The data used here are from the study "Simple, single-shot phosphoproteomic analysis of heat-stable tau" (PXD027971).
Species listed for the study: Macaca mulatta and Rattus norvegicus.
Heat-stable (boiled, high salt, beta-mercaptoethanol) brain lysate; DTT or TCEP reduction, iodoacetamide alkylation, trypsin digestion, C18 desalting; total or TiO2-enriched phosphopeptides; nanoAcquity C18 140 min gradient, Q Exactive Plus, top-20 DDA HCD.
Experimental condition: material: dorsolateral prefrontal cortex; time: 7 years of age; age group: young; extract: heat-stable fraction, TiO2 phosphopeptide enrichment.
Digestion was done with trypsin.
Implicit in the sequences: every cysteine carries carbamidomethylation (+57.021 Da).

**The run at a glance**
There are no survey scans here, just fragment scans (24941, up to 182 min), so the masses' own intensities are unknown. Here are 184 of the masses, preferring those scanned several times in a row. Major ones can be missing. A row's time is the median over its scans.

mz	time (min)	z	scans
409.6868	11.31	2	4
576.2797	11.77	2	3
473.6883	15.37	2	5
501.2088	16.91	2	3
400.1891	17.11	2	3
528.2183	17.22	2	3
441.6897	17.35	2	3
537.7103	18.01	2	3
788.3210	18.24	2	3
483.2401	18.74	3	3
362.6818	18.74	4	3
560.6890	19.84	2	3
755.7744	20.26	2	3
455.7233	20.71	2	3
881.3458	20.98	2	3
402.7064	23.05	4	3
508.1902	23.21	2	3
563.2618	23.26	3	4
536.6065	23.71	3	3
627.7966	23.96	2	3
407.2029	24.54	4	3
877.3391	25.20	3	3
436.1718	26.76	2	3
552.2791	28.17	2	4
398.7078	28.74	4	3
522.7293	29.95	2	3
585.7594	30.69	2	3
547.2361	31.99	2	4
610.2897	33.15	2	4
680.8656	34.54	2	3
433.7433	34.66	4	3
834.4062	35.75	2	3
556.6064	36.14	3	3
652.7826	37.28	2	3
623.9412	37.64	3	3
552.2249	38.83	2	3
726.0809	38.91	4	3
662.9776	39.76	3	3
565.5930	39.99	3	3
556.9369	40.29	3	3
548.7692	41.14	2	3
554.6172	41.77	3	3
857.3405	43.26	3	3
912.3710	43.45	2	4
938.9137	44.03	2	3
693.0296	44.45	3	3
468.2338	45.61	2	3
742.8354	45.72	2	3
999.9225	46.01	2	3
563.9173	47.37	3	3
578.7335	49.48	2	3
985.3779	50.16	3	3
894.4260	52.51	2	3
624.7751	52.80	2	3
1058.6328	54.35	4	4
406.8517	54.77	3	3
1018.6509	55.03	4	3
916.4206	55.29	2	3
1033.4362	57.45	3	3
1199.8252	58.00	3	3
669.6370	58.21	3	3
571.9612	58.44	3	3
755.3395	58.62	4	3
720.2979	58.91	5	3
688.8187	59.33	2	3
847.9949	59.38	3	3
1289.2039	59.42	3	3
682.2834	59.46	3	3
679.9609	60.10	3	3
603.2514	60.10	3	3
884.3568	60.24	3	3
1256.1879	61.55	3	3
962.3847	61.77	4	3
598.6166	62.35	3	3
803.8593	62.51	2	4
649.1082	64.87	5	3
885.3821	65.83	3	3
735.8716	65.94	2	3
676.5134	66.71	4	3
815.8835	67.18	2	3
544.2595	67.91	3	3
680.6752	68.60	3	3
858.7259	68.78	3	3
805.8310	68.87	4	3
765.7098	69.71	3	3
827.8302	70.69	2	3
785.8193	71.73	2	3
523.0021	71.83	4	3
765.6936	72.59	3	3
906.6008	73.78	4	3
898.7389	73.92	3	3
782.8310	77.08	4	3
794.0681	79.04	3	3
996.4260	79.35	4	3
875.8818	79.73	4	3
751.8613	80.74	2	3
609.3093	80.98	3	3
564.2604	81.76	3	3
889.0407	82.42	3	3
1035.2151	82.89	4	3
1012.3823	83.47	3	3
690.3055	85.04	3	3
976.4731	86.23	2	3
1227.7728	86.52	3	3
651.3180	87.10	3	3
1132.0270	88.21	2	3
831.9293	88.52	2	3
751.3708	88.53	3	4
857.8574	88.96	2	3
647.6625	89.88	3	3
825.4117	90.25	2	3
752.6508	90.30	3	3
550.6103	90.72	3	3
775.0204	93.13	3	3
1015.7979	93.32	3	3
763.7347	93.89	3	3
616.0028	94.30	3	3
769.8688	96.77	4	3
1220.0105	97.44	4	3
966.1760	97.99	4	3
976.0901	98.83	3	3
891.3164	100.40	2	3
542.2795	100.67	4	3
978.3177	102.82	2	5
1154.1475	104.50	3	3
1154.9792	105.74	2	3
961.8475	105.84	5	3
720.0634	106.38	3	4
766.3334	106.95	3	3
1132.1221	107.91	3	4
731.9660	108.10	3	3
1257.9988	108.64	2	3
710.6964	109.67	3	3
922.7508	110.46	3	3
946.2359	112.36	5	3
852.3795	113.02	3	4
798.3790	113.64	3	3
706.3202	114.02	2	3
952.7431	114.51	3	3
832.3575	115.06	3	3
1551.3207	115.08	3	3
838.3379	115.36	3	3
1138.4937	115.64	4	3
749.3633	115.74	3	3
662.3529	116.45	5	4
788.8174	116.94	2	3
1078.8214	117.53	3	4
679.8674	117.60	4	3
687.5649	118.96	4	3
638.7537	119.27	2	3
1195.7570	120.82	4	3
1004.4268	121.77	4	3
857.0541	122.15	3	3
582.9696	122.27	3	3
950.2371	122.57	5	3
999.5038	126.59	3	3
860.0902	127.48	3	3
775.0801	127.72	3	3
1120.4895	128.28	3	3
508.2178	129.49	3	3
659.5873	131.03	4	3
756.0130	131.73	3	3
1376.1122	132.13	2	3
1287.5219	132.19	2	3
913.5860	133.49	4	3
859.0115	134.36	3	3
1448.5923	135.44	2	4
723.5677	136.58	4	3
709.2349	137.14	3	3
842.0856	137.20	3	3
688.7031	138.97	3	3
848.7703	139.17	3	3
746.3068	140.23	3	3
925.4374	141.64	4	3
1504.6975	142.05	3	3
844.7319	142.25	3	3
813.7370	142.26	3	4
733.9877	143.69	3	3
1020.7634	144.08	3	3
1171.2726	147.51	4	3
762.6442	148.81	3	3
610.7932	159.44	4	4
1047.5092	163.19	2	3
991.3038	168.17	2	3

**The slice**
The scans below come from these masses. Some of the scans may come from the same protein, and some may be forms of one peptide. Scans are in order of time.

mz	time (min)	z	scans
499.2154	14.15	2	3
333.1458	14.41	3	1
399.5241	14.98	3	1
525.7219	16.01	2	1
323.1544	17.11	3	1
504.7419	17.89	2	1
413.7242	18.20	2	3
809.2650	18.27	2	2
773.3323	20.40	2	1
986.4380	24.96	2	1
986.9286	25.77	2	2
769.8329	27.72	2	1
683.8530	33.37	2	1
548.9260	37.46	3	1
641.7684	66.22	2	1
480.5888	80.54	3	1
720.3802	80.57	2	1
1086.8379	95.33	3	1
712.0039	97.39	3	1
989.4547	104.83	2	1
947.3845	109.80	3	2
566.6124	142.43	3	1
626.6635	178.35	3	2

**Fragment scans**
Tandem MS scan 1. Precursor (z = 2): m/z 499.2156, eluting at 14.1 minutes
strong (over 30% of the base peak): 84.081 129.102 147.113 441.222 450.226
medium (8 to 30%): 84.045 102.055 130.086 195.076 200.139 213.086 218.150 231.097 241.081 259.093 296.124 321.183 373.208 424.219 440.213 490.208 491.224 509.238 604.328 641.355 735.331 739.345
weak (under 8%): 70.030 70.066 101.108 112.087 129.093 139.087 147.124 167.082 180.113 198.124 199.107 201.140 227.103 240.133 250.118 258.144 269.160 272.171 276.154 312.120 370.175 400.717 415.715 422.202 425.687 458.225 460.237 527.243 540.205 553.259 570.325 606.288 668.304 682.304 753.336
Candidate: EEAKS[+79.9663]PEK, 0.99
Protein: Neurofilament heavy polypeptide (Nefh, P16884, Rattus norvegicus)
Marked peaks: imm. P = 70.066; imm. E-H2O = 84.045; imm. K-NH3 = 84.081; imm. K = 101.108; a1 = 102.055; y1-H2O = 129.102; y1-NH3 = 130.086; y1 = 147.113; PE-CO internal = 199.107; AK internal = 200.139; AK internal iso1 = 201.140; PE internal = 227.103; a2 = 231.097; b2-H2O = 241.081; y2-H2O = 258.144; b2 = 259.093; y2 = 276.154; b3-H2O = 312.120; y6-H3PO4^2 = 321.183; y6^2 = 370.175; y3 = 373.208; y7-H2O^2 = 425.687; b4-H2O = 440.213; precursor-H3PO4^2 = 450.226; b4 = 458.225; precursor-H2O^2 = 490.208; b5-H3PO4 = 527.243; y4 = 540.205; y5-H3PO4 = 570.325; y6-H3PO4 = 641.355; y5 = 668.304; y6 = 739.345; b7-H3PO4 = 753.336

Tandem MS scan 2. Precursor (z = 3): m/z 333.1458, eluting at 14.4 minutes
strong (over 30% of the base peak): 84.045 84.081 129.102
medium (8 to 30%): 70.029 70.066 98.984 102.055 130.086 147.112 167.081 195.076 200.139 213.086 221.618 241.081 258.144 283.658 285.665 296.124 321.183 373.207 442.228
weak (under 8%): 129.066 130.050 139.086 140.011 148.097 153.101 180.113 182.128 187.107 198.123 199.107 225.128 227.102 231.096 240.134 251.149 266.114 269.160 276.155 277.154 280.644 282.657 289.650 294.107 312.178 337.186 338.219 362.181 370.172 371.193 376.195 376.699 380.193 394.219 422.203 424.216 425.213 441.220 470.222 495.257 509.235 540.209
Same neutral mass as scan 1, in a different charge state and at about the same time. Recurring here: that scan's y1, y2, y3, y4 and y6^2.
Candidate: EEAKS[+79.9663]PEK, 0.99
Protein: Neurofilament heavy polypeptide (Nefh, P16884, Rattus norvegicus)
Marked peaks: imm. P = 70.066; imm. E-H2O = 84.045; imm. K-NH3 = 84.081; a1 = 102.055; y1-H2O = 129.102; y1-NH3 = 130.086; y1 = 147.112; y3^2 = 187.107; y4-H3PO4^2 = 221.618; a2 = 231.096; b2-H2O = 241.081; y2-H2O = 258.144; y2 = 276.155; y5-H3PO4^2 = 285.665; y6-H3PO4^2 = 321.183; y6^2 = 370.172; y3 = 373.207; y4-H3PO4 = 442.228; y4 = 540.209

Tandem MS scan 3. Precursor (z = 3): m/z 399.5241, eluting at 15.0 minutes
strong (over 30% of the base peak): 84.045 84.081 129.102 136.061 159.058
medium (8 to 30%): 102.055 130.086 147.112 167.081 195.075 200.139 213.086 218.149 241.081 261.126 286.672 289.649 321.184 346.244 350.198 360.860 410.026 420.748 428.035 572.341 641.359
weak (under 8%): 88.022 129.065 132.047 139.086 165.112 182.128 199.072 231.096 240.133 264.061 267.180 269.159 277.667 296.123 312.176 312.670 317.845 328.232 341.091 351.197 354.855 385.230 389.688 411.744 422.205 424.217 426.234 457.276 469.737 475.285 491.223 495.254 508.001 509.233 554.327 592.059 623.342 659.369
Compared with scan 1, this peptide measures about 199.13 Da heavier. Recurring here: that scan's y1. Shifted by that mass, divided by the ion's charge: that scan's y2 to 475.285 (y4 here), y3 to 572.341 (y5 here), y6^2 to 469.737 (y8^2 here).
Candidate: EEAKS[+79.9663]PEKAK, 0.99
Protein: Neurofilament heavy polypeptide (Nefh, P16884, Rattus norvegicus)
Marked peaks: imm. E-H2O = 84.045; imm. K-NH3 = 84.081; a1 = 102.055; y1-H2O = 129.102; y1-NH3 = 130.086; y1 = 147.112; y3-NH3^2 = 165.112; y2-H2O = 200.139; y2 = 218.149; a2 = 231.096; b2-H2O = 241.081; y5-H2O^2 = 277.667; y5^2 = 286.672; y6-H3PO4^2 = 321.184; y3-H2O = 328.232; y3 = 346.244; y7-H3PO4^2 = 385.230; y8-H3PO4^2 = 420.748; PEKA internal = 426.234; y4-H2O = 457.276; y8^2 = 469.737; y4 = 475.285; y5-H2O = 554.327; y5 = 572.341; y6-H3PO4 = 641.359

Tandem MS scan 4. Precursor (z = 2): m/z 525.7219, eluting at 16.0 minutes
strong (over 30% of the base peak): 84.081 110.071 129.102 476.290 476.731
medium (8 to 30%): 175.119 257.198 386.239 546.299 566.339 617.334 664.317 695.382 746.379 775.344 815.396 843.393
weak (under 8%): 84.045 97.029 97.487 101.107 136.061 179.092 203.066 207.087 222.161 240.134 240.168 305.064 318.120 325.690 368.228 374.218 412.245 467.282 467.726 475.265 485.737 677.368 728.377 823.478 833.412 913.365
Candidate: HS[+79.9663]EAATAQR, 0.99
Protein: Heterogeneous nuclear ribonucleoprotein D0 (HNRNPD, F7AVH8)
Marked peaks: imm. E-H2O = 84.045; imm. H = 110.071; y1 = 175.119; b2-H3PO4 = 207.087; b2 = 305.064; y3 = 374.218; y4 = 475.265; precursor-H3PO4^2 = 476.731; y5 = 546.299; y6 = 617.334; y7-H2O = 728.377; y7 = 746.379; y8-H3PO4 = 815.396; y8 = 913.365

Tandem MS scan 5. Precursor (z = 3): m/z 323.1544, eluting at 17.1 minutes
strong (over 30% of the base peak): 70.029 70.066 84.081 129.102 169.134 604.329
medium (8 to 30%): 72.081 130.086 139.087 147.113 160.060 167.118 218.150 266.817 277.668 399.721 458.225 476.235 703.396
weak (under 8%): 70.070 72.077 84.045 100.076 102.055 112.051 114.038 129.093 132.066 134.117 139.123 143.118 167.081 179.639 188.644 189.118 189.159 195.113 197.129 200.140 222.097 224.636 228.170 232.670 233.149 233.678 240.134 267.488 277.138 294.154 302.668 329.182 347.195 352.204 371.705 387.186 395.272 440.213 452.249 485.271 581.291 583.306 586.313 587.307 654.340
Candidate: S[+79.9663]PVKEEAK, 0.99
Protein: Neurofilament heavy polypeptide (Nefh, P16884, Rattus norvegicus)
Marked peaks: imm. P = 70.066; imm. V = 72.081; imm. E-H2O = 84.045; imm. K-NH3 = 84.081; imm. E = 102.055; y1-H2O = 129.102; y1-NH3 = 130.086; y1 = 147.113; b2-H3PO4 = 167.081; y2-H2O = 200.140; y2 = 218.150; y7^3 = 267.488; y5-NH3^2 = 294.154; y5^2 = 302.668; y3-H2O = 329.182; y3 = 347.195; y6^2 = 352.204; KEE internal = 387.186; y4-H2O = 458.225; y4 = 476.235; PVKEE internal = 583.306; y5-H2O = 586.313; y5-NH3 = 587.307; y5 = 604.329; PVKEEA internal = 654.340; y6 = 703.396

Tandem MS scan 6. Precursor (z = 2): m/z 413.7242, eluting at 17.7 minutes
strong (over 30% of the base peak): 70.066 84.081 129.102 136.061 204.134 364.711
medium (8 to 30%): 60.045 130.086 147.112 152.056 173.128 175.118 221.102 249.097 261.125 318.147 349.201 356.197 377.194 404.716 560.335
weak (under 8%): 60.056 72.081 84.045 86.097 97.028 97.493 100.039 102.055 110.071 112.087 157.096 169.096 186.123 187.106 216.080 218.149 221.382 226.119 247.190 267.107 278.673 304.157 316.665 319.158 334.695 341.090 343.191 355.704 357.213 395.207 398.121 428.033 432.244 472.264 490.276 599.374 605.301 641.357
Candidate: EHKLDGK, 0.85
Marked peaks: imm. E-H2O = 84.045; imm. K-NH3 = 84.081; imm. L/I = 86.097; a1 = 102.055; imm. H = 110.071; y1-H2O = 129.102; y1-NH3 = 130.086; y1 = 147.112; y2-H2O = 186.123; y2-NH3 = 187.106; y2 = 204.134; b2-H2O = 249.097; b2 = 267.107; y3 = 319.158; y6^2 = 349.201; KLD internal = 357.213; b3-H2O = 377.194; b3 = 395.207; precursor-H2O^2 = 404.716; y4 = 432.244; b4-H2O = 490.276; y5 = 560.335; b5-H2O = 605.301

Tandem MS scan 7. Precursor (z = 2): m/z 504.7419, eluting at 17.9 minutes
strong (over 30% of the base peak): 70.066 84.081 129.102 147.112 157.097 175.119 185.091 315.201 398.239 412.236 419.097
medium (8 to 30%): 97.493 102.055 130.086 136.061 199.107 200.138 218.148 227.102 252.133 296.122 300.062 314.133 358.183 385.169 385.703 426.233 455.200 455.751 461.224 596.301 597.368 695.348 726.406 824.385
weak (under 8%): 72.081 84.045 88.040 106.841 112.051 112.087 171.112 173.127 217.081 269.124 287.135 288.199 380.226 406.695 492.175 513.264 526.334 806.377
Candidate: SPEAKT[+79.9663]PAK, 0.99
Protein: Neurofilament heavy polypeptide (Nefh, P16884, Rattus norvegicus)
Marked peaks: imm. P = 70.066; imm. E-H2O = 84.045; imm. K-NH3 = 84.081; imm. E = 102.055; y1-H2O = 129.102; y1-NH3 = 130.086; y1 = 147.112; a2 = 157.097; b2 = 185.091; PE-CO internal = 199.107; y2-H2O = 200.138; y2 = 218.148; PE internal = 227.102; b3-H2O = 296.122; b3 = 314.133; y3 = 315.201; b4 = 385.169; y4-H3PO4 = 398.239; y8-H3PO4^2 = 412.236; PEAK internal = 426.233; precursor-H3PO4^2 = 455.751; y8^2 = 461.224; b5 = 513.264; y5-H3PO4 = 526.334; b6-H3PO4 = 596.301; y6-H3PO4 = 597.368; y6 = 695.348; y7-H3PO4 = 726.406; y7-H2O = 806.377; y7 = 824.385

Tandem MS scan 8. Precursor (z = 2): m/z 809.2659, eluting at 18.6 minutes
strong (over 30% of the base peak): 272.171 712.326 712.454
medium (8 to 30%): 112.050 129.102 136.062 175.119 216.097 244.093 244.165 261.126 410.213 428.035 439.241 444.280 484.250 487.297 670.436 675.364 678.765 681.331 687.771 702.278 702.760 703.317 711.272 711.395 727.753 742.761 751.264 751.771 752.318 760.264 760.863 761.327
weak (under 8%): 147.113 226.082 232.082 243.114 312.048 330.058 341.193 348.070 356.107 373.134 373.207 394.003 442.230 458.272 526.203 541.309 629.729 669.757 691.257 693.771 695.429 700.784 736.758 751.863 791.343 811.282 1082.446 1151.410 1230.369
Candidate: NEEDEGHS[+79.9663]NSS[+79.9663]PR, 0.85 / NEEDEGHSNS[+79.9663]S[+79.9663]PR, 0.10
Positional isomers that this scan does not fully resolve.
Protein: Heterogeneous nuclear ribonucleoprotein D0 (HNRNPD, F7AVH8)
Marked peaks, assuming the first: y1 = 175.119; a2 = 216.097; b2-H2O = 226.082; b2 = 244.093; y2 = 272.171; y3-H3PO4 = 341.193; b3-NH3 = 356.107; b3 = 373.134; y4 = 526.203; b7 = 811.282

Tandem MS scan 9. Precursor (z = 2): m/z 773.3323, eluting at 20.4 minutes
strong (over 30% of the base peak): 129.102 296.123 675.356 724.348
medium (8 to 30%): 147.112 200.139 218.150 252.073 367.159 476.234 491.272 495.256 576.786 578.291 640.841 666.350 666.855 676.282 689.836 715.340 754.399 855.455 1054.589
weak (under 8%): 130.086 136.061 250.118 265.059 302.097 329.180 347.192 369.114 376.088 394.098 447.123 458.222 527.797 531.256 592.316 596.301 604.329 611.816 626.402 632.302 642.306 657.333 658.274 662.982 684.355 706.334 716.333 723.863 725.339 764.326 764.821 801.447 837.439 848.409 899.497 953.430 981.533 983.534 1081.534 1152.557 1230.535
Candidate: S[+79.9663]PEAKT[+79.9663]PAKEEAK, 0.99
Protein: Neurofilament heavy polypeptide (Nefh, P16884, Rattus norvegicus)
Marked peaks: y1-H2O = 129.102; y1-NH3 = 130.086; y1 = 147.112; y2-H2O = 200.139; y2 = 218.150; b2 = 265.059; b3-H3PO4 = 296.123; y3-H2O = 329.180; y3 = 347.192; b4-H3PO4 = 367.159; b3-H2O = 376.088; b3 = 394.098; b4-H2O = 447.123; y4-H2O = 458.222; y4 = 476.234; b5-H3PO4 = 495.256; y10-H3PO4^2 = 527.797; y10^2 = 576.786; y11-H3PO4^2 = 592.316; y5 = 604.329; y11-H2O^2 = 632.302; y12-H3PO4^2 = 640.841; y6 = 675.356; y12^2 = 689.836; precursor-H3PO4^2 = 724.348; y7-H2O = 754.399; precursor-H2O^2 = 764.326; precursor-NH3^2 = 764.821; y8-H3PO4 = 855.455; y8 = 953.430; y10-H3PO4 = 1054.589; y9 = 1081.534; y10 = 1152.557; b11-H3PO4 = 1230.535

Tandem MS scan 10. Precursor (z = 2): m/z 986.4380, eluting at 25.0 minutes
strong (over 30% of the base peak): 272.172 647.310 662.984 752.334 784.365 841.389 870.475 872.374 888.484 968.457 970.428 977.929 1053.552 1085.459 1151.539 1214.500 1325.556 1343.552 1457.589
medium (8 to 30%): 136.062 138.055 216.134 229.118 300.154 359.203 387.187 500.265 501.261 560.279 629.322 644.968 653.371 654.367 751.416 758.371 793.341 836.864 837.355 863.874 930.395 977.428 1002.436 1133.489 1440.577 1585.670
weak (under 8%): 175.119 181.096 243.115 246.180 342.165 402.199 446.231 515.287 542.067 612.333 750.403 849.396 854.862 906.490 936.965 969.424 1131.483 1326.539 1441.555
Candidate: IDASKNEEDEGHSNSSPR, 0.99
Protein: Heterogeneous nuclear ribonucleoprotein D0 (HNRNPD, F7AVH8)
Marked peaks: y1 = 175.119; SK internal = 216.134; b2 = 229.118; y2 = 272.172; b3 = 300.154; y3 = 359.203; b4 = 387.187; DASK internal = 402.199; y4 = 446.231; b5 = 515.287; y5 = 560.279; b6 = 629.322; y6 = 647.310; b7 = 758.371; y7 = 784.365; y14^2 = 793.341; y15^2 = 836.864; y8 = 841.389; y16-NH3^2 = 863.874; y16^2 = 872.374; y9 = 970.428; precursor-H2O^2 = 977.428; precursor-NH3^2 = 977.929; b9 = 1002.436; y10 = 1085.459; b10 = 1131.483; y11 = 1214.500; b12 = 1325.556; y12-NH3 = 1326.539; y12 = 1343.552; y13-NH3 = 1440.577; y13 = 1457.589; y14 = 1585.670

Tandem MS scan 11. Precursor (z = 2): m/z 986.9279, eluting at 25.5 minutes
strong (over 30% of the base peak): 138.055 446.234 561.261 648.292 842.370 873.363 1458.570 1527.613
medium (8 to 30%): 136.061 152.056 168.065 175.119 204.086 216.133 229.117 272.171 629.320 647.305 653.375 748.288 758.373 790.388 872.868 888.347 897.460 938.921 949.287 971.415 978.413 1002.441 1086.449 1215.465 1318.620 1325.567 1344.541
Relative to scan 10, this peptide measures about 0.98 Da heavier. Shared peaks include that scan's b2, b6, b7, b9, b12, y1, y2 and y4. Shifted by that mass: that scan's y5 to 561.261, y6 to 648.292, y8 to 842.370, y9 to 971.415, y10 to 1086.449.
Candidate: IDASKNEEDEGHSN[+0.9840]SSPR, 0.99
Protein: Heterogeneous nuclear ribonucleoprotein D0 (HNRNPD, F7AVH8)
Marked peaks: y1 = 175.119; SK internal = 216.133; b2 = 229.117; y2 = 272.171; y4 = 446.234; y5 = 561.261; b6 = 629.320; y6 = 648.292; b7 = 758.373; y8 = 842.370; y16^2 = 872.868; y9 = 971.415; precursor-NH3^2 = 978.413; b9 = 1002.441; y10 = 1086.449; y11 = 1215.465; b12 = 1325.567; y12 = 1344.541; y13 = 1458.570; b14 = 1527.613

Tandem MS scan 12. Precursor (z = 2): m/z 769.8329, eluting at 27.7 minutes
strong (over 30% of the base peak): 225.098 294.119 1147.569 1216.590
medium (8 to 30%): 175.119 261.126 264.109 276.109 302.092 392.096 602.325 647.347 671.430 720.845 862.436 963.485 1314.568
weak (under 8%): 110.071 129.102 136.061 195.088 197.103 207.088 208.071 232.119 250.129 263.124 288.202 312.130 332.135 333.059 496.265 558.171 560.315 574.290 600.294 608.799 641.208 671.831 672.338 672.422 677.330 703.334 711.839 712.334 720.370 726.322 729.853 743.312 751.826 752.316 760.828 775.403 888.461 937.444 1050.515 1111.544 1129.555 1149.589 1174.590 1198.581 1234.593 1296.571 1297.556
Candidate: SHS[+79.9663]PSTSQSGSQLR, 0.99
Protein: LIM domain only protein 7 isoform 2 (LMO7, H9FUD1)
Marked peaks: imm. H = 110.071; y1 = 175.119; a2 = 197.103; b2-H2O = 207.088; b2 = 225.098; y2 = 288.202; b3-H3PO4 = 294.119; b3 = 392.096; b5-H2O = 558.171; y5 = 560.315; y11^2 = 574.290; y12-H3PO4^2 = 608.799; y6 = 647.347; y13-H3PO4^2 = 677.330; precursor-H3PO4^2 = 720.845; y13^2 = 726.322; precursor-H2O^2 = 760.828; y7 = 775.403; y8 = 862.436; y9 = 963.485; y10 = 1050.515; y11-H2O = 1129.555; y11 = 1147.569; y12-H3PO4 = 1216.590; y12 = 1314.568

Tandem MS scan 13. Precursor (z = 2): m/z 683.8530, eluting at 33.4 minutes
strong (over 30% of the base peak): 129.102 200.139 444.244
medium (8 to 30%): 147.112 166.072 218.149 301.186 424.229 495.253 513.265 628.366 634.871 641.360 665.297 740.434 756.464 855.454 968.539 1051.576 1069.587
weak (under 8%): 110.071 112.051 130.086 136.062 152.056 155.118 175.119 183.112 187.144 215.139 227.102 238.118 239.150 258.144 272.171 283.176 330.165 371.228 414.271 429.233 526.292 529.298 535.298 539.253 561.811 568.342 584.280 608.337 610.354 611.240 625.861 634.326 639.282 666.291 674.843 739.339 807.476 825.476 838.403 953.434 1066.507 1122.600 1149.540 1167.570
Candidate: AKTLDVKS[+79.9663]PEAK, 0.99
Protein: Neurofilament heavy polypeptide (Nefh, P16884, Rattus norvegicus)
Marked peaks: y1-H2O = 129.102; y1-NH3 = 130.086; y1 = 147.112; b2-NH3 = 183.112; TL-CO internal = 187.144; b2 = 200.139; TL internal = 215.139; y2 = 218.149; PE internal = 227.102; b3-H2O = 283.176; b3 = 301.186; y3-NH3 = 330.165; b4 = 414.271; TLDV internal = 429.233; y4 = 444.244; y5-H3PO4 = 513.265; b10-H3PO4^2 = 526.292; b5 = 529.298; y10-H3PO4^2 = 535.298; b11-H3PO4^2 = 561.811; y10^2 = 584.280; b6-H2O = 610.354; y5 = 611.240; b6 = 628.366; precursor-H3PO4^2 = 634.871; y6-H3PO4 = 641.360; precursor-H2O^2 = 674.843; y6 = 739.339; y7-H3PO4 = 740.434; b7 = 756.464; b8-H3PO4 = 825.476; y7 = 838.403; y8-H3PO4 = 855.454; y8 = 953.434; y9-H3PO4 = 968.539; b10-H3PO4 = 1051.576; y9 = 1066.507; y10-H3PO4 = 1069.587; b11-H3PO4 = 1122.600; b10 = 1149.540; y10 = 1167.570

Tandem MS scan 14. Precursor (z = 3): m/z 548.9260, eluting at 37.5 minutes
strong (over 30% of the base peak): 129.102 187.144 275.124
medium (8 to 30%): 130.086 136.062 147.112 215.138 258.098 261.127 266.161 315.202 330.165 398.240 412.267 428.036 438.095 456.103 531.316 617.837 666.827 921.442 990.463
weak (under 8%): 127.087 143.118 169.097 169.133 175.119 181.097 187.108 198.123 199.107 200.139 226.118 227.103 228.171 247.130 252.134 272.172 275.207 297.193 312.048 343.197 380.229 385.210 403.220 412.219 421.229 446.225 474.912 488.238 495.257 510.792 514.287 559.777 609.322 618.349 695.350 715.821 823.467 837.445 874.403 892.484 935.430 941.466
Relative to scan 7, this peptide measures about 636.29 Da heavier. The peaks in common include scan 7's y1, y3 and y6.
Candidate: TLDVKS[+79.9663]PEAKT[+79.9663]PAK, 0.99
Protein: Neurofilament heavy polypeptide (Nefh, P16884, Rattus norvegicus)
Marked peaks: y1-H2O = 129.102; y1-NH3 = 130.086; y1 = 147.112; a2 = 187.144; y2-H2O = 200.139; b2 = 215.138; y3-H2O = 297.193; y3 = 315.202; b3 = 330.165; DVK internal = 343.197; y4-H3PO4 = 398.240; y10-H3PO4^2 = 559.777; y11-H3PO4^2 = 609.322; y12-H3PO4^2 = 666.827; y6 = 695.350; y12^2 = 715.821; y8-H3PO4 = 823.467; y8 = 921.442; y9-H3PO4 = 990.463

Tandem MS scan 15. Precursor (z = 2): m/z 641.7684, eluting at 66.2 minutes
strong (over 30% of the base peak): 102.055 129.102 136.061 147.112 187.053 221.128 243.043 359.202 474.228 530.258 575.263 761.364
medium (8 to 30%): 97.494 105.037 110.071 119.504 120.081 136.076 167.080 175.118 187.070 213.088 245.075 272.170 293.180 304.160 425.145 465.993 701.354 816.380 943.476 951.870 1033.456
Candidate: GES[+79.9663]LDNLDSPR, 0.99
Protein: LIM domain only protein 7 isoform 2 (LMO7, H9FUD1)
Marked peaks: imm. E = 102.055; y1 = 175.118; b2 = 187.070; y2 = 272.170; y3 = 359.202; y4 = 474.228; y6 = 701.354; y7 = 816.380

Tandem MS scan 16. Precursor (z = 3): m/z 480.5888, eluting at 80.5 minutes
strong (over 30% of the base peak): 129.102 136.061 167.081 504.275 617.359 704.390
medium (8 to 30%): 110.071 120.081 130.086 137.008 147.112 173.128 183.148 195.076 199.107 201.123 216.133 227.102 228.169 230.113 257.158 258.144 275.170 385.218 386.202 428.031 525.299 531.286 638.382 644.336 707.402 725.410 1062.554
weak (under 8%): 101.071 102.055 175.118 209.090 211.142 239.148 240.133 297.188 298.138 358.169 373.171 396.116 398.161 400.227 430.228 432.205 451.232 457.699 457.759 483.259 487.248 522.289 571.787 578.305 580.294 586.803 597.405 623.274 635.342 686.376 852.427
Candidate: VKS[+79.9663]LDLSITQQK, 0.99
Protein: Thymocyte expressed, positive selection associated 1 (TESPA1, F7FPM2)
Marked peaks: imm. Q = 101.071; y1-H2O = 129.102; y1-NH3 = 130.086; y1 = 147.112; b2-NH3 = 211.142; b2 = 228.169; y2-H2O = 257.158; y2-NH3 = 258.144; y2 = 275.170; b3-H3PO4 = 297.188; TQQ internal = 358.169; y3-H2O = 385.218; y3-NH3 = 386.202; S[+79.9663]LD internal = 396.116; SITQ internal = 430.228; y4-NH3 = 487.248; y4 = 504.275; b5-H3PO4 = 525.299; y5 = 617.359; b5 = 623.274; b6-H3PO4 = 638.382; y6-H2O = 686.376; y6 = 704.390; b7-H3PO4 = 725.410

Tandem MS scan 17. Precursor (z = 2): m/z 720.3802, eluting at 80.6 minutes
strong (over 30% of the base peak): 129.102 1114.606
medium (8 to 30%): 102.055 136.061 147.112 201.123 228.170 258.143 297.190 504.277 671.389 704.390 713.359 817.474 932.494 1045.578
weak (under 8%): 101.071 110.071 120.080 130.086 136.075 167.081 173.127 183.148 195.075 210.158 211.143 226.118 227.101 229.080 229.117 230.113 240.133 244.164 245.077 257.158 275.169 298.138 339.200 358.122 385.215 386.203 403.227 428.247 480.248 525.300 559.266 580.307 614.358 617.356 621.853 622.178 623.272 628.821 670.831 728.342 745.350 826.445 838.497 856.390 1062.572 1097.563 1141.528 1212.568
The same neutral mass as scan 16, at another charge and at about the same time. Recurring here: scan 16's b2, b5, y1, y2, y4, y5 and y6.
Candidate: VKS[+79.9663]LDLSITQQK, 0.99
Protein: Thymocyte expressed, positive selection associated 1 (TESPA1, F7FPM2)
Marked peaks: imm. Q = 101.071; y1-H2O = 129.102; y1-NH3 = 130.086; y1 = 147.112; LS-CO internal = 173.127; LS internal = 201.123; b2-H2O = 210.158; b2-NH3 = 211.143; b2 = 228.170; LD internal = 229.117; TQ internal = 230.113; y2-H2O = 257.158; y2-NH3 = 258.143; y2 = 275.169; b3-H3PO4 = 297.190; y3-H2O = 385.215; y3-NH3 = 386.203; y3 = 403.227; y4 = 504.277; b5-H3PO4 = 525.300; y5 = 617.356; y11-H3PO4^2 = 621.853; b5 = 623.272; y11^2 = 670.831; precursor-H3PO4^2 = 671.389; y6 = 704.390; y7 = 817.474; b8-H3PO4 = 838.497; y8 = 932.494; y9 = 1045.578; y10-H3PO4 = 1114.606; y10 = 1212.568

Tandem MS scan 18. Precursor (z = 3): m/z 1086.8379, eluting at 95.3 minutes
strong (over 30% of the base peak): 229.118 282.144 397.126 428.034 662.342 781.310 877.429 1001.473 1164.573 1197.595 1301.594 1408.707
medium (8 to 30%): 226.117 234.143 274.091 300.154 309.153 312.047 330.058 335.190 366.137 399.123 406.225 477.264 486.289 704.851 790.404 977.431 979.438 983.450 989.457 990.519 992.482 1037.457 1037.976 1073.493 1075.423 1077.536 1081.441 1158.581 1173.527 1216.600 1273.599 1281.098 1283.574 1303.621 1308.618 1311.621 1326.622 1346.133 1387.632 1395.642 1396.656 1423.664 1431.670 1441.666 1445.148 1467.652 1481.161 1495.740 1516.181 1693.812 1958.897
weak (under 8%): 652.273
Candidate: EVAATEEDATRQPS[+79.9663]PTSPFSSLSQGQAATSK, 0.80 / EVAATEEDATRQPSPTS[+79.9663]PFSSLSQGQAATSK, 0.10
Positional isomers that this scan does not fully resolve.
Protein: LIM domain only protein 7 isoform 2 (LMO7, H9FUD1)
Marked peaks, assuming the first: QP internal = 226.117; b2 = 229.118; y2 = 234.143; b3-H2O = 282.144; b3 = 300.154; y3 = 335.190; y4 = 406.225; y5 = 477.264; y7 = 662.342; y14^2 = 704.851; y8 = 790.404; y9 = 877.429; y19^2 = 979.438; y10 = 990.519; y11 = 1077.536; y23-H3PO4^2 = 1158.581; y12 = 1164.573; b11 = 1173.527; a12 = 1273.599; b12-H2O = 1283.574; b12 = 1301.594; y13 = 1311.621; y27-H3PO4^2 = 1395.642; y14 = 1408.707; b14-H3PO4 = 1467.652; y15 = 1495.740; y17 = 1693.812

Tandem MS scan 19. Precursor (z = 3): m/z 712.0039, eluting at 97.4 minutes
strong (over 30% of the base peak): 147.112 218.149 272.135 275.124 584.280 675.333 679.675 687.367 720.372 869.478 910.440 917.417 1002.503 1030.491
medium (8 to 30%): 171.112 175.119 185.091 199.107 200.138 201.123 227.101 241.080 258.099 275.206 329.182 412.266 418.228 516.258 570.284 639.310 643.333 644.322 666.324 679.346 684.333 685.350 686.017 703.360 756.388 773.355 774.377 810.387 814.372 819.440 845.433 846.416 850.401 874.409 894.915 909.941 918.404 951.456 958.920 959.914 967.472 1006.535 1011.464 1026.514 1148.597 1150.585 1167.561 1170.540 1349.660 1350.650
Candidate: RDPFQESGLHLS[+79.9663]PTAAEAK, 0.99
Protein: Na(+)/H(+) exchange regulatory cofactor NHE-RF (SLC9A3R2, I0FWG8)
Marked peaks: y1 = 147.112; GL internal = 171.112; PT internal = 199.107; y2-H2O = 200.138; y2-NH3 = 201.123; y2 = 218.149; b2 = 272.135; y3-H2O = 329.182; y4 = 418.228; b4 = 516.258; b10^2 = 584.280; b5 = 644.322; b12-H3PO4^2 = 675.333; precursor-H3PO4^3 = 679.346; precursor-H3PO4^3 iso1 = 679.675; y7 = 687.367; y8-H3PO4 = 756.388; b6 = 773.355; b14-H3PO4^2 = 774.377; b14-H2O^2 = 814.372; b16-H3PO4^2 = 845.433; y9-H3PO4 = 869.478; y16-H2O^2 = 874.409; b17-H3PO4^2 = 909.941; b17-H3PO4^2 iso1 = 910.440; b8 = 917.417; b17^2 = 958.920; a9 = 1002.503; y10-H3PO4 = 1006.535; b9 = 1030.491; b10 = 1167.561; b12-H3PO4 = 1349.660

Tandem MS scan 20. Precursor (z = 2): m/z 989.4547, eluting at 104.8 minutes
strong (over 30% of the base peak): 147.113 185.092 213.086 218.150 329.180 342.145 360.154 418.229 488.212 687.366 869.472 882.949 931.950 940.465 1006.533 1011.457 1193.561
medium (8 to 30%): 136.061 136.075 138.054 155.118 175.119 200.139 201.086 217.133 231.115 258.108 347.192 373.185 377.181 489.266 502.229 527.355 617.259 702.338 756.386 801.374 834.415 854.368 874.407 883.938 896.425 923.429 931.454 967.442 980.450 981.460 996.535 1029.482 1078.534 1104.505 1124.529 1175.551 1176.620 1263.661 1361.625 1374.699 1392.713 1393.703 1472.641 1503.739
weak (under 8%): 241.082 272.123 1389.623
Compared with scan 19, the neutral mass is about 156.10 Da lighter. Shared peaks include that scan's y1, y2, y4 and y7. Shifted by that mass: scan 19's b4 to 360.154 (b3 here), b6 to 617.259 (b5 here), b10 to 1011.457 (b9 here).
Candidate: DPFQESGLHLS[+79.9663]PTAAEAK, 0.99
Protein: Na(+)/H(+) exchange regulatory cofactor NHE-RF (SLC9A3R2, I0FWG8)
Marked peaks: y1 = 147.113; a2 = 185.092; y2-H2O = 200.139; AE internal = 201.086; b2 = 213.086; y2 = 218.150; QE internal = 258.108; AAE internal = 272.123; y3-H2O = 329.180; b3-H2O = 342.145; y3 = 347.192; b3 = 360.154; PFQ internal = 373.185; y4 = 418.229; b4 = 488.212; y5 = 489.266; PFQE internal = 502.229; b5 = 617.259; y7 = 687.366; y8-H3PO4 = 756.386; y16-H3PO4^2 = 834.415; y8 = 854.368; y9-H3PO4 = 869.472; y17-H3PO4^2 = 882.949; y17-NH3^2 = 923.429; precursor-H3PO4^2 = 940.465; y9 = 967.442; precursor-H2O^2 = 980.450; y10-H3PO4 = 1006.533; b9 = 1011.457; y10 = 1104.505; b10 = 1124.529; b11-H3PO4 = 1193.561; y13-H3PO4 = 1263.661; y14-H3PO4 = 1392.713

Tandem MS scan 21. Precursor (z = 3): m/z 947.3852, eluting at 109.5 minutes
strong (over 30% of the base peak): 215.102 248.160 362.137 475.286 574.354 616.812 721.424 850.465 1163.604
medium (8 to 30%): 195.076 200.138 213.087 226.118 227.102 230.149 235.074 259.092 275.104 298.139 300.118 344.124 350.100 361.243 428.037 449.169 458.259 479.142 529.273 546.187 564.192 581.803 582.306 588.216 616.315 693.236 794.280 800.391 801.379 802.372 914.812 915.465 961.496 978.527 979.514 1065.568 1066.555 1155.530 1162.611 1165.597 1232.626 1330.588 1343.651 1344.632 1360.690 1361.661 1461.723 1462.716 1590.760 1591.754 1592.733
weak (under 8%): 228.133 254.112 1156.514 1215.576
Candidate: not identified

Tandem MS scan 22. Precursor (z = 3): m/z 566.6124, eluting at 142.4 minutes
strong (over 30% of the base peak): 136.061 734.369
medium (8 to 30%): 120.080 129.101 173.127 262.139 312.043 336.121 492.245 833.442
Candidate: KNS[+79.9663]LDQVVLEVMDK, 0.90
Protein: Thymocyte expressed, positive selection associated 1 (TESPA1, F7FPM2)
Marked peaks: y1-H2O = 129.101; y2 = 262.139; y4 = 492.245; y6 = 734.369; y7 = 833.442

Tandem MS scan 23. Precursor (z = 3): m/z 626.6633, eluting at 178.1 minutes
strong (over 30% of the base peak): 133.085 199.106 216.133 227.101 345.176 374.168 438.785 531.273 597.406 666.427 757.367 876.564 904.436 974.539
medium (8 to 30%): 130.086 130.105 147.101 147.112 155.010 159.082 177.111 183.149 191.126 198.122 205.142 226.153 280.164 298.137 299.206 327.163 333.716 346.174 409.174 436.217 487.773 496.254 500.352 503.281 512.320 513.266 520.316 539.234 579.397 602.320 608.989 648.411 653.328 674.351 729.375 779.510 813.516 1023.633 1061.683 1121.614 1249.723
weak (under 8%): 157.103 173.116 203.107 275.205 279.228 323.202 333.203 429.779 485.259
Candidate: no peptide assigned

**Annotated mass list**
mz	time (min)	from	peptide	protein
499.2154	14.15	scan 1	EEAKS[+79.9663]PEK	Nefh
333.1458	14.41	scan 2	EEAKS[+79.9663]PEK	Nefh
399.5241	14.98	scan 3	EEAKS[+79.9663]PEKAK	Nefh
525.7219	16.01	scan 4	HS[+79.9663]EAATAQR	HNRNPD
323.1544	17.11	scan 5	S[+79.9663]PVKEEAK	Nefh
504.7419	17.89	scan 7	SPEAKT[+79.9663]PAK	Nefh
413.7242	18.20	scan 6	EHKLDGK	-
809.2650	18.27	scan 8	NEEDEGHS[+79.9663]NSS[+79.9663]PR (site uncertain)	HNRNPD
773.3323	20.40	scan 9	S[+79.9663]PEAKT[+79.9663]PAKEEAK	Nefh
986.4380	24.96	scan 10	IDASKNEEDEGHSNSSPR	HNRNPD
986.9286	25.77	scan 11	IDASKNEEDEGHSN[+0.9840]SSPR	HNRNPD
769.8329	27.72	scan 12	SHS[+79.9663]PSTSQSGSQLR	LMO7
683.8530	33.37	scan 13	AKTLDVKS[+79.9663]PEAK	Nefh
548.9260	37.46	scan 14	TLDVKS[+79.9663]PEAKT[+79.9663]PAK	Nefh
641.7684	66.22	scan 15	GES[+79.9663]LDNLDSPR	LMO7
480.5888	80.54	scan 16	VKS[+79.9663]LDLSITQQK	TESPA1
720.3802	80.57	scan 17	VKS[+79.9663]LDLSITQQK	TESPA1
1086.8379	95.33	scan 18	EVAATEEDATRQPS[+79.9663]PTSPFSSLSQGQAATSK (site uncertain)	LMO7
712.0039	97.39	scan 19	RDPFQESGLHLS[+79.9663]PTAAEAK	SLC9A3R2
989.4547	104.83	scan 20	DPFQESGLHLS[+79.9663]PTAAEAK	SLC9A3R2
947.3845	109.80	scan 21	unknown	-
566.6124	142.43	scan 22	KNS[+79.9663]LDQVVLEVMDK	TESPA1
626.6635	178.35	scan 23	unknown	-

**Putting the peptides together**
- Scans 1, 2, 3, 5, 7, 9, 13 and 14: 7 peptides of Neurofilament heavy polypeptide (Nefh, P16884, Rattus norvegicus). These scans cover residues 508-515 and 812-839 of its 1072 residues.
- Scans 4, 8, 10 and 11: 3 peptides of Heterogeneous nuclear ribonucleoprotein D0 (HNRNPD, F7AVH8). These scans cover residues 68-94 of its 355 residues.
- Scans 12, 15 and 18: 3 peptides of LIM domain only protein 7 isoform 2 (LMO7, H9FUD1). These scans cover residues 690-720, 1223-1233 and 1306-1319 of its 1385 residues.
- Scans 16, 17 and 22: 2 peptides of Thymocyte expressed, positive selection associated 1 (TESPA1, F7FPM2). These scans cover residues 309-322 and 452-463 of its 521 residues.
- Scans 19 and 20: 2 peptides of Na(+)/H(+) exchange regulatory cofactor NHE-RF (SLC9A3R2, I0FWG8). These scans cover residues 292-310 of its 337 residues.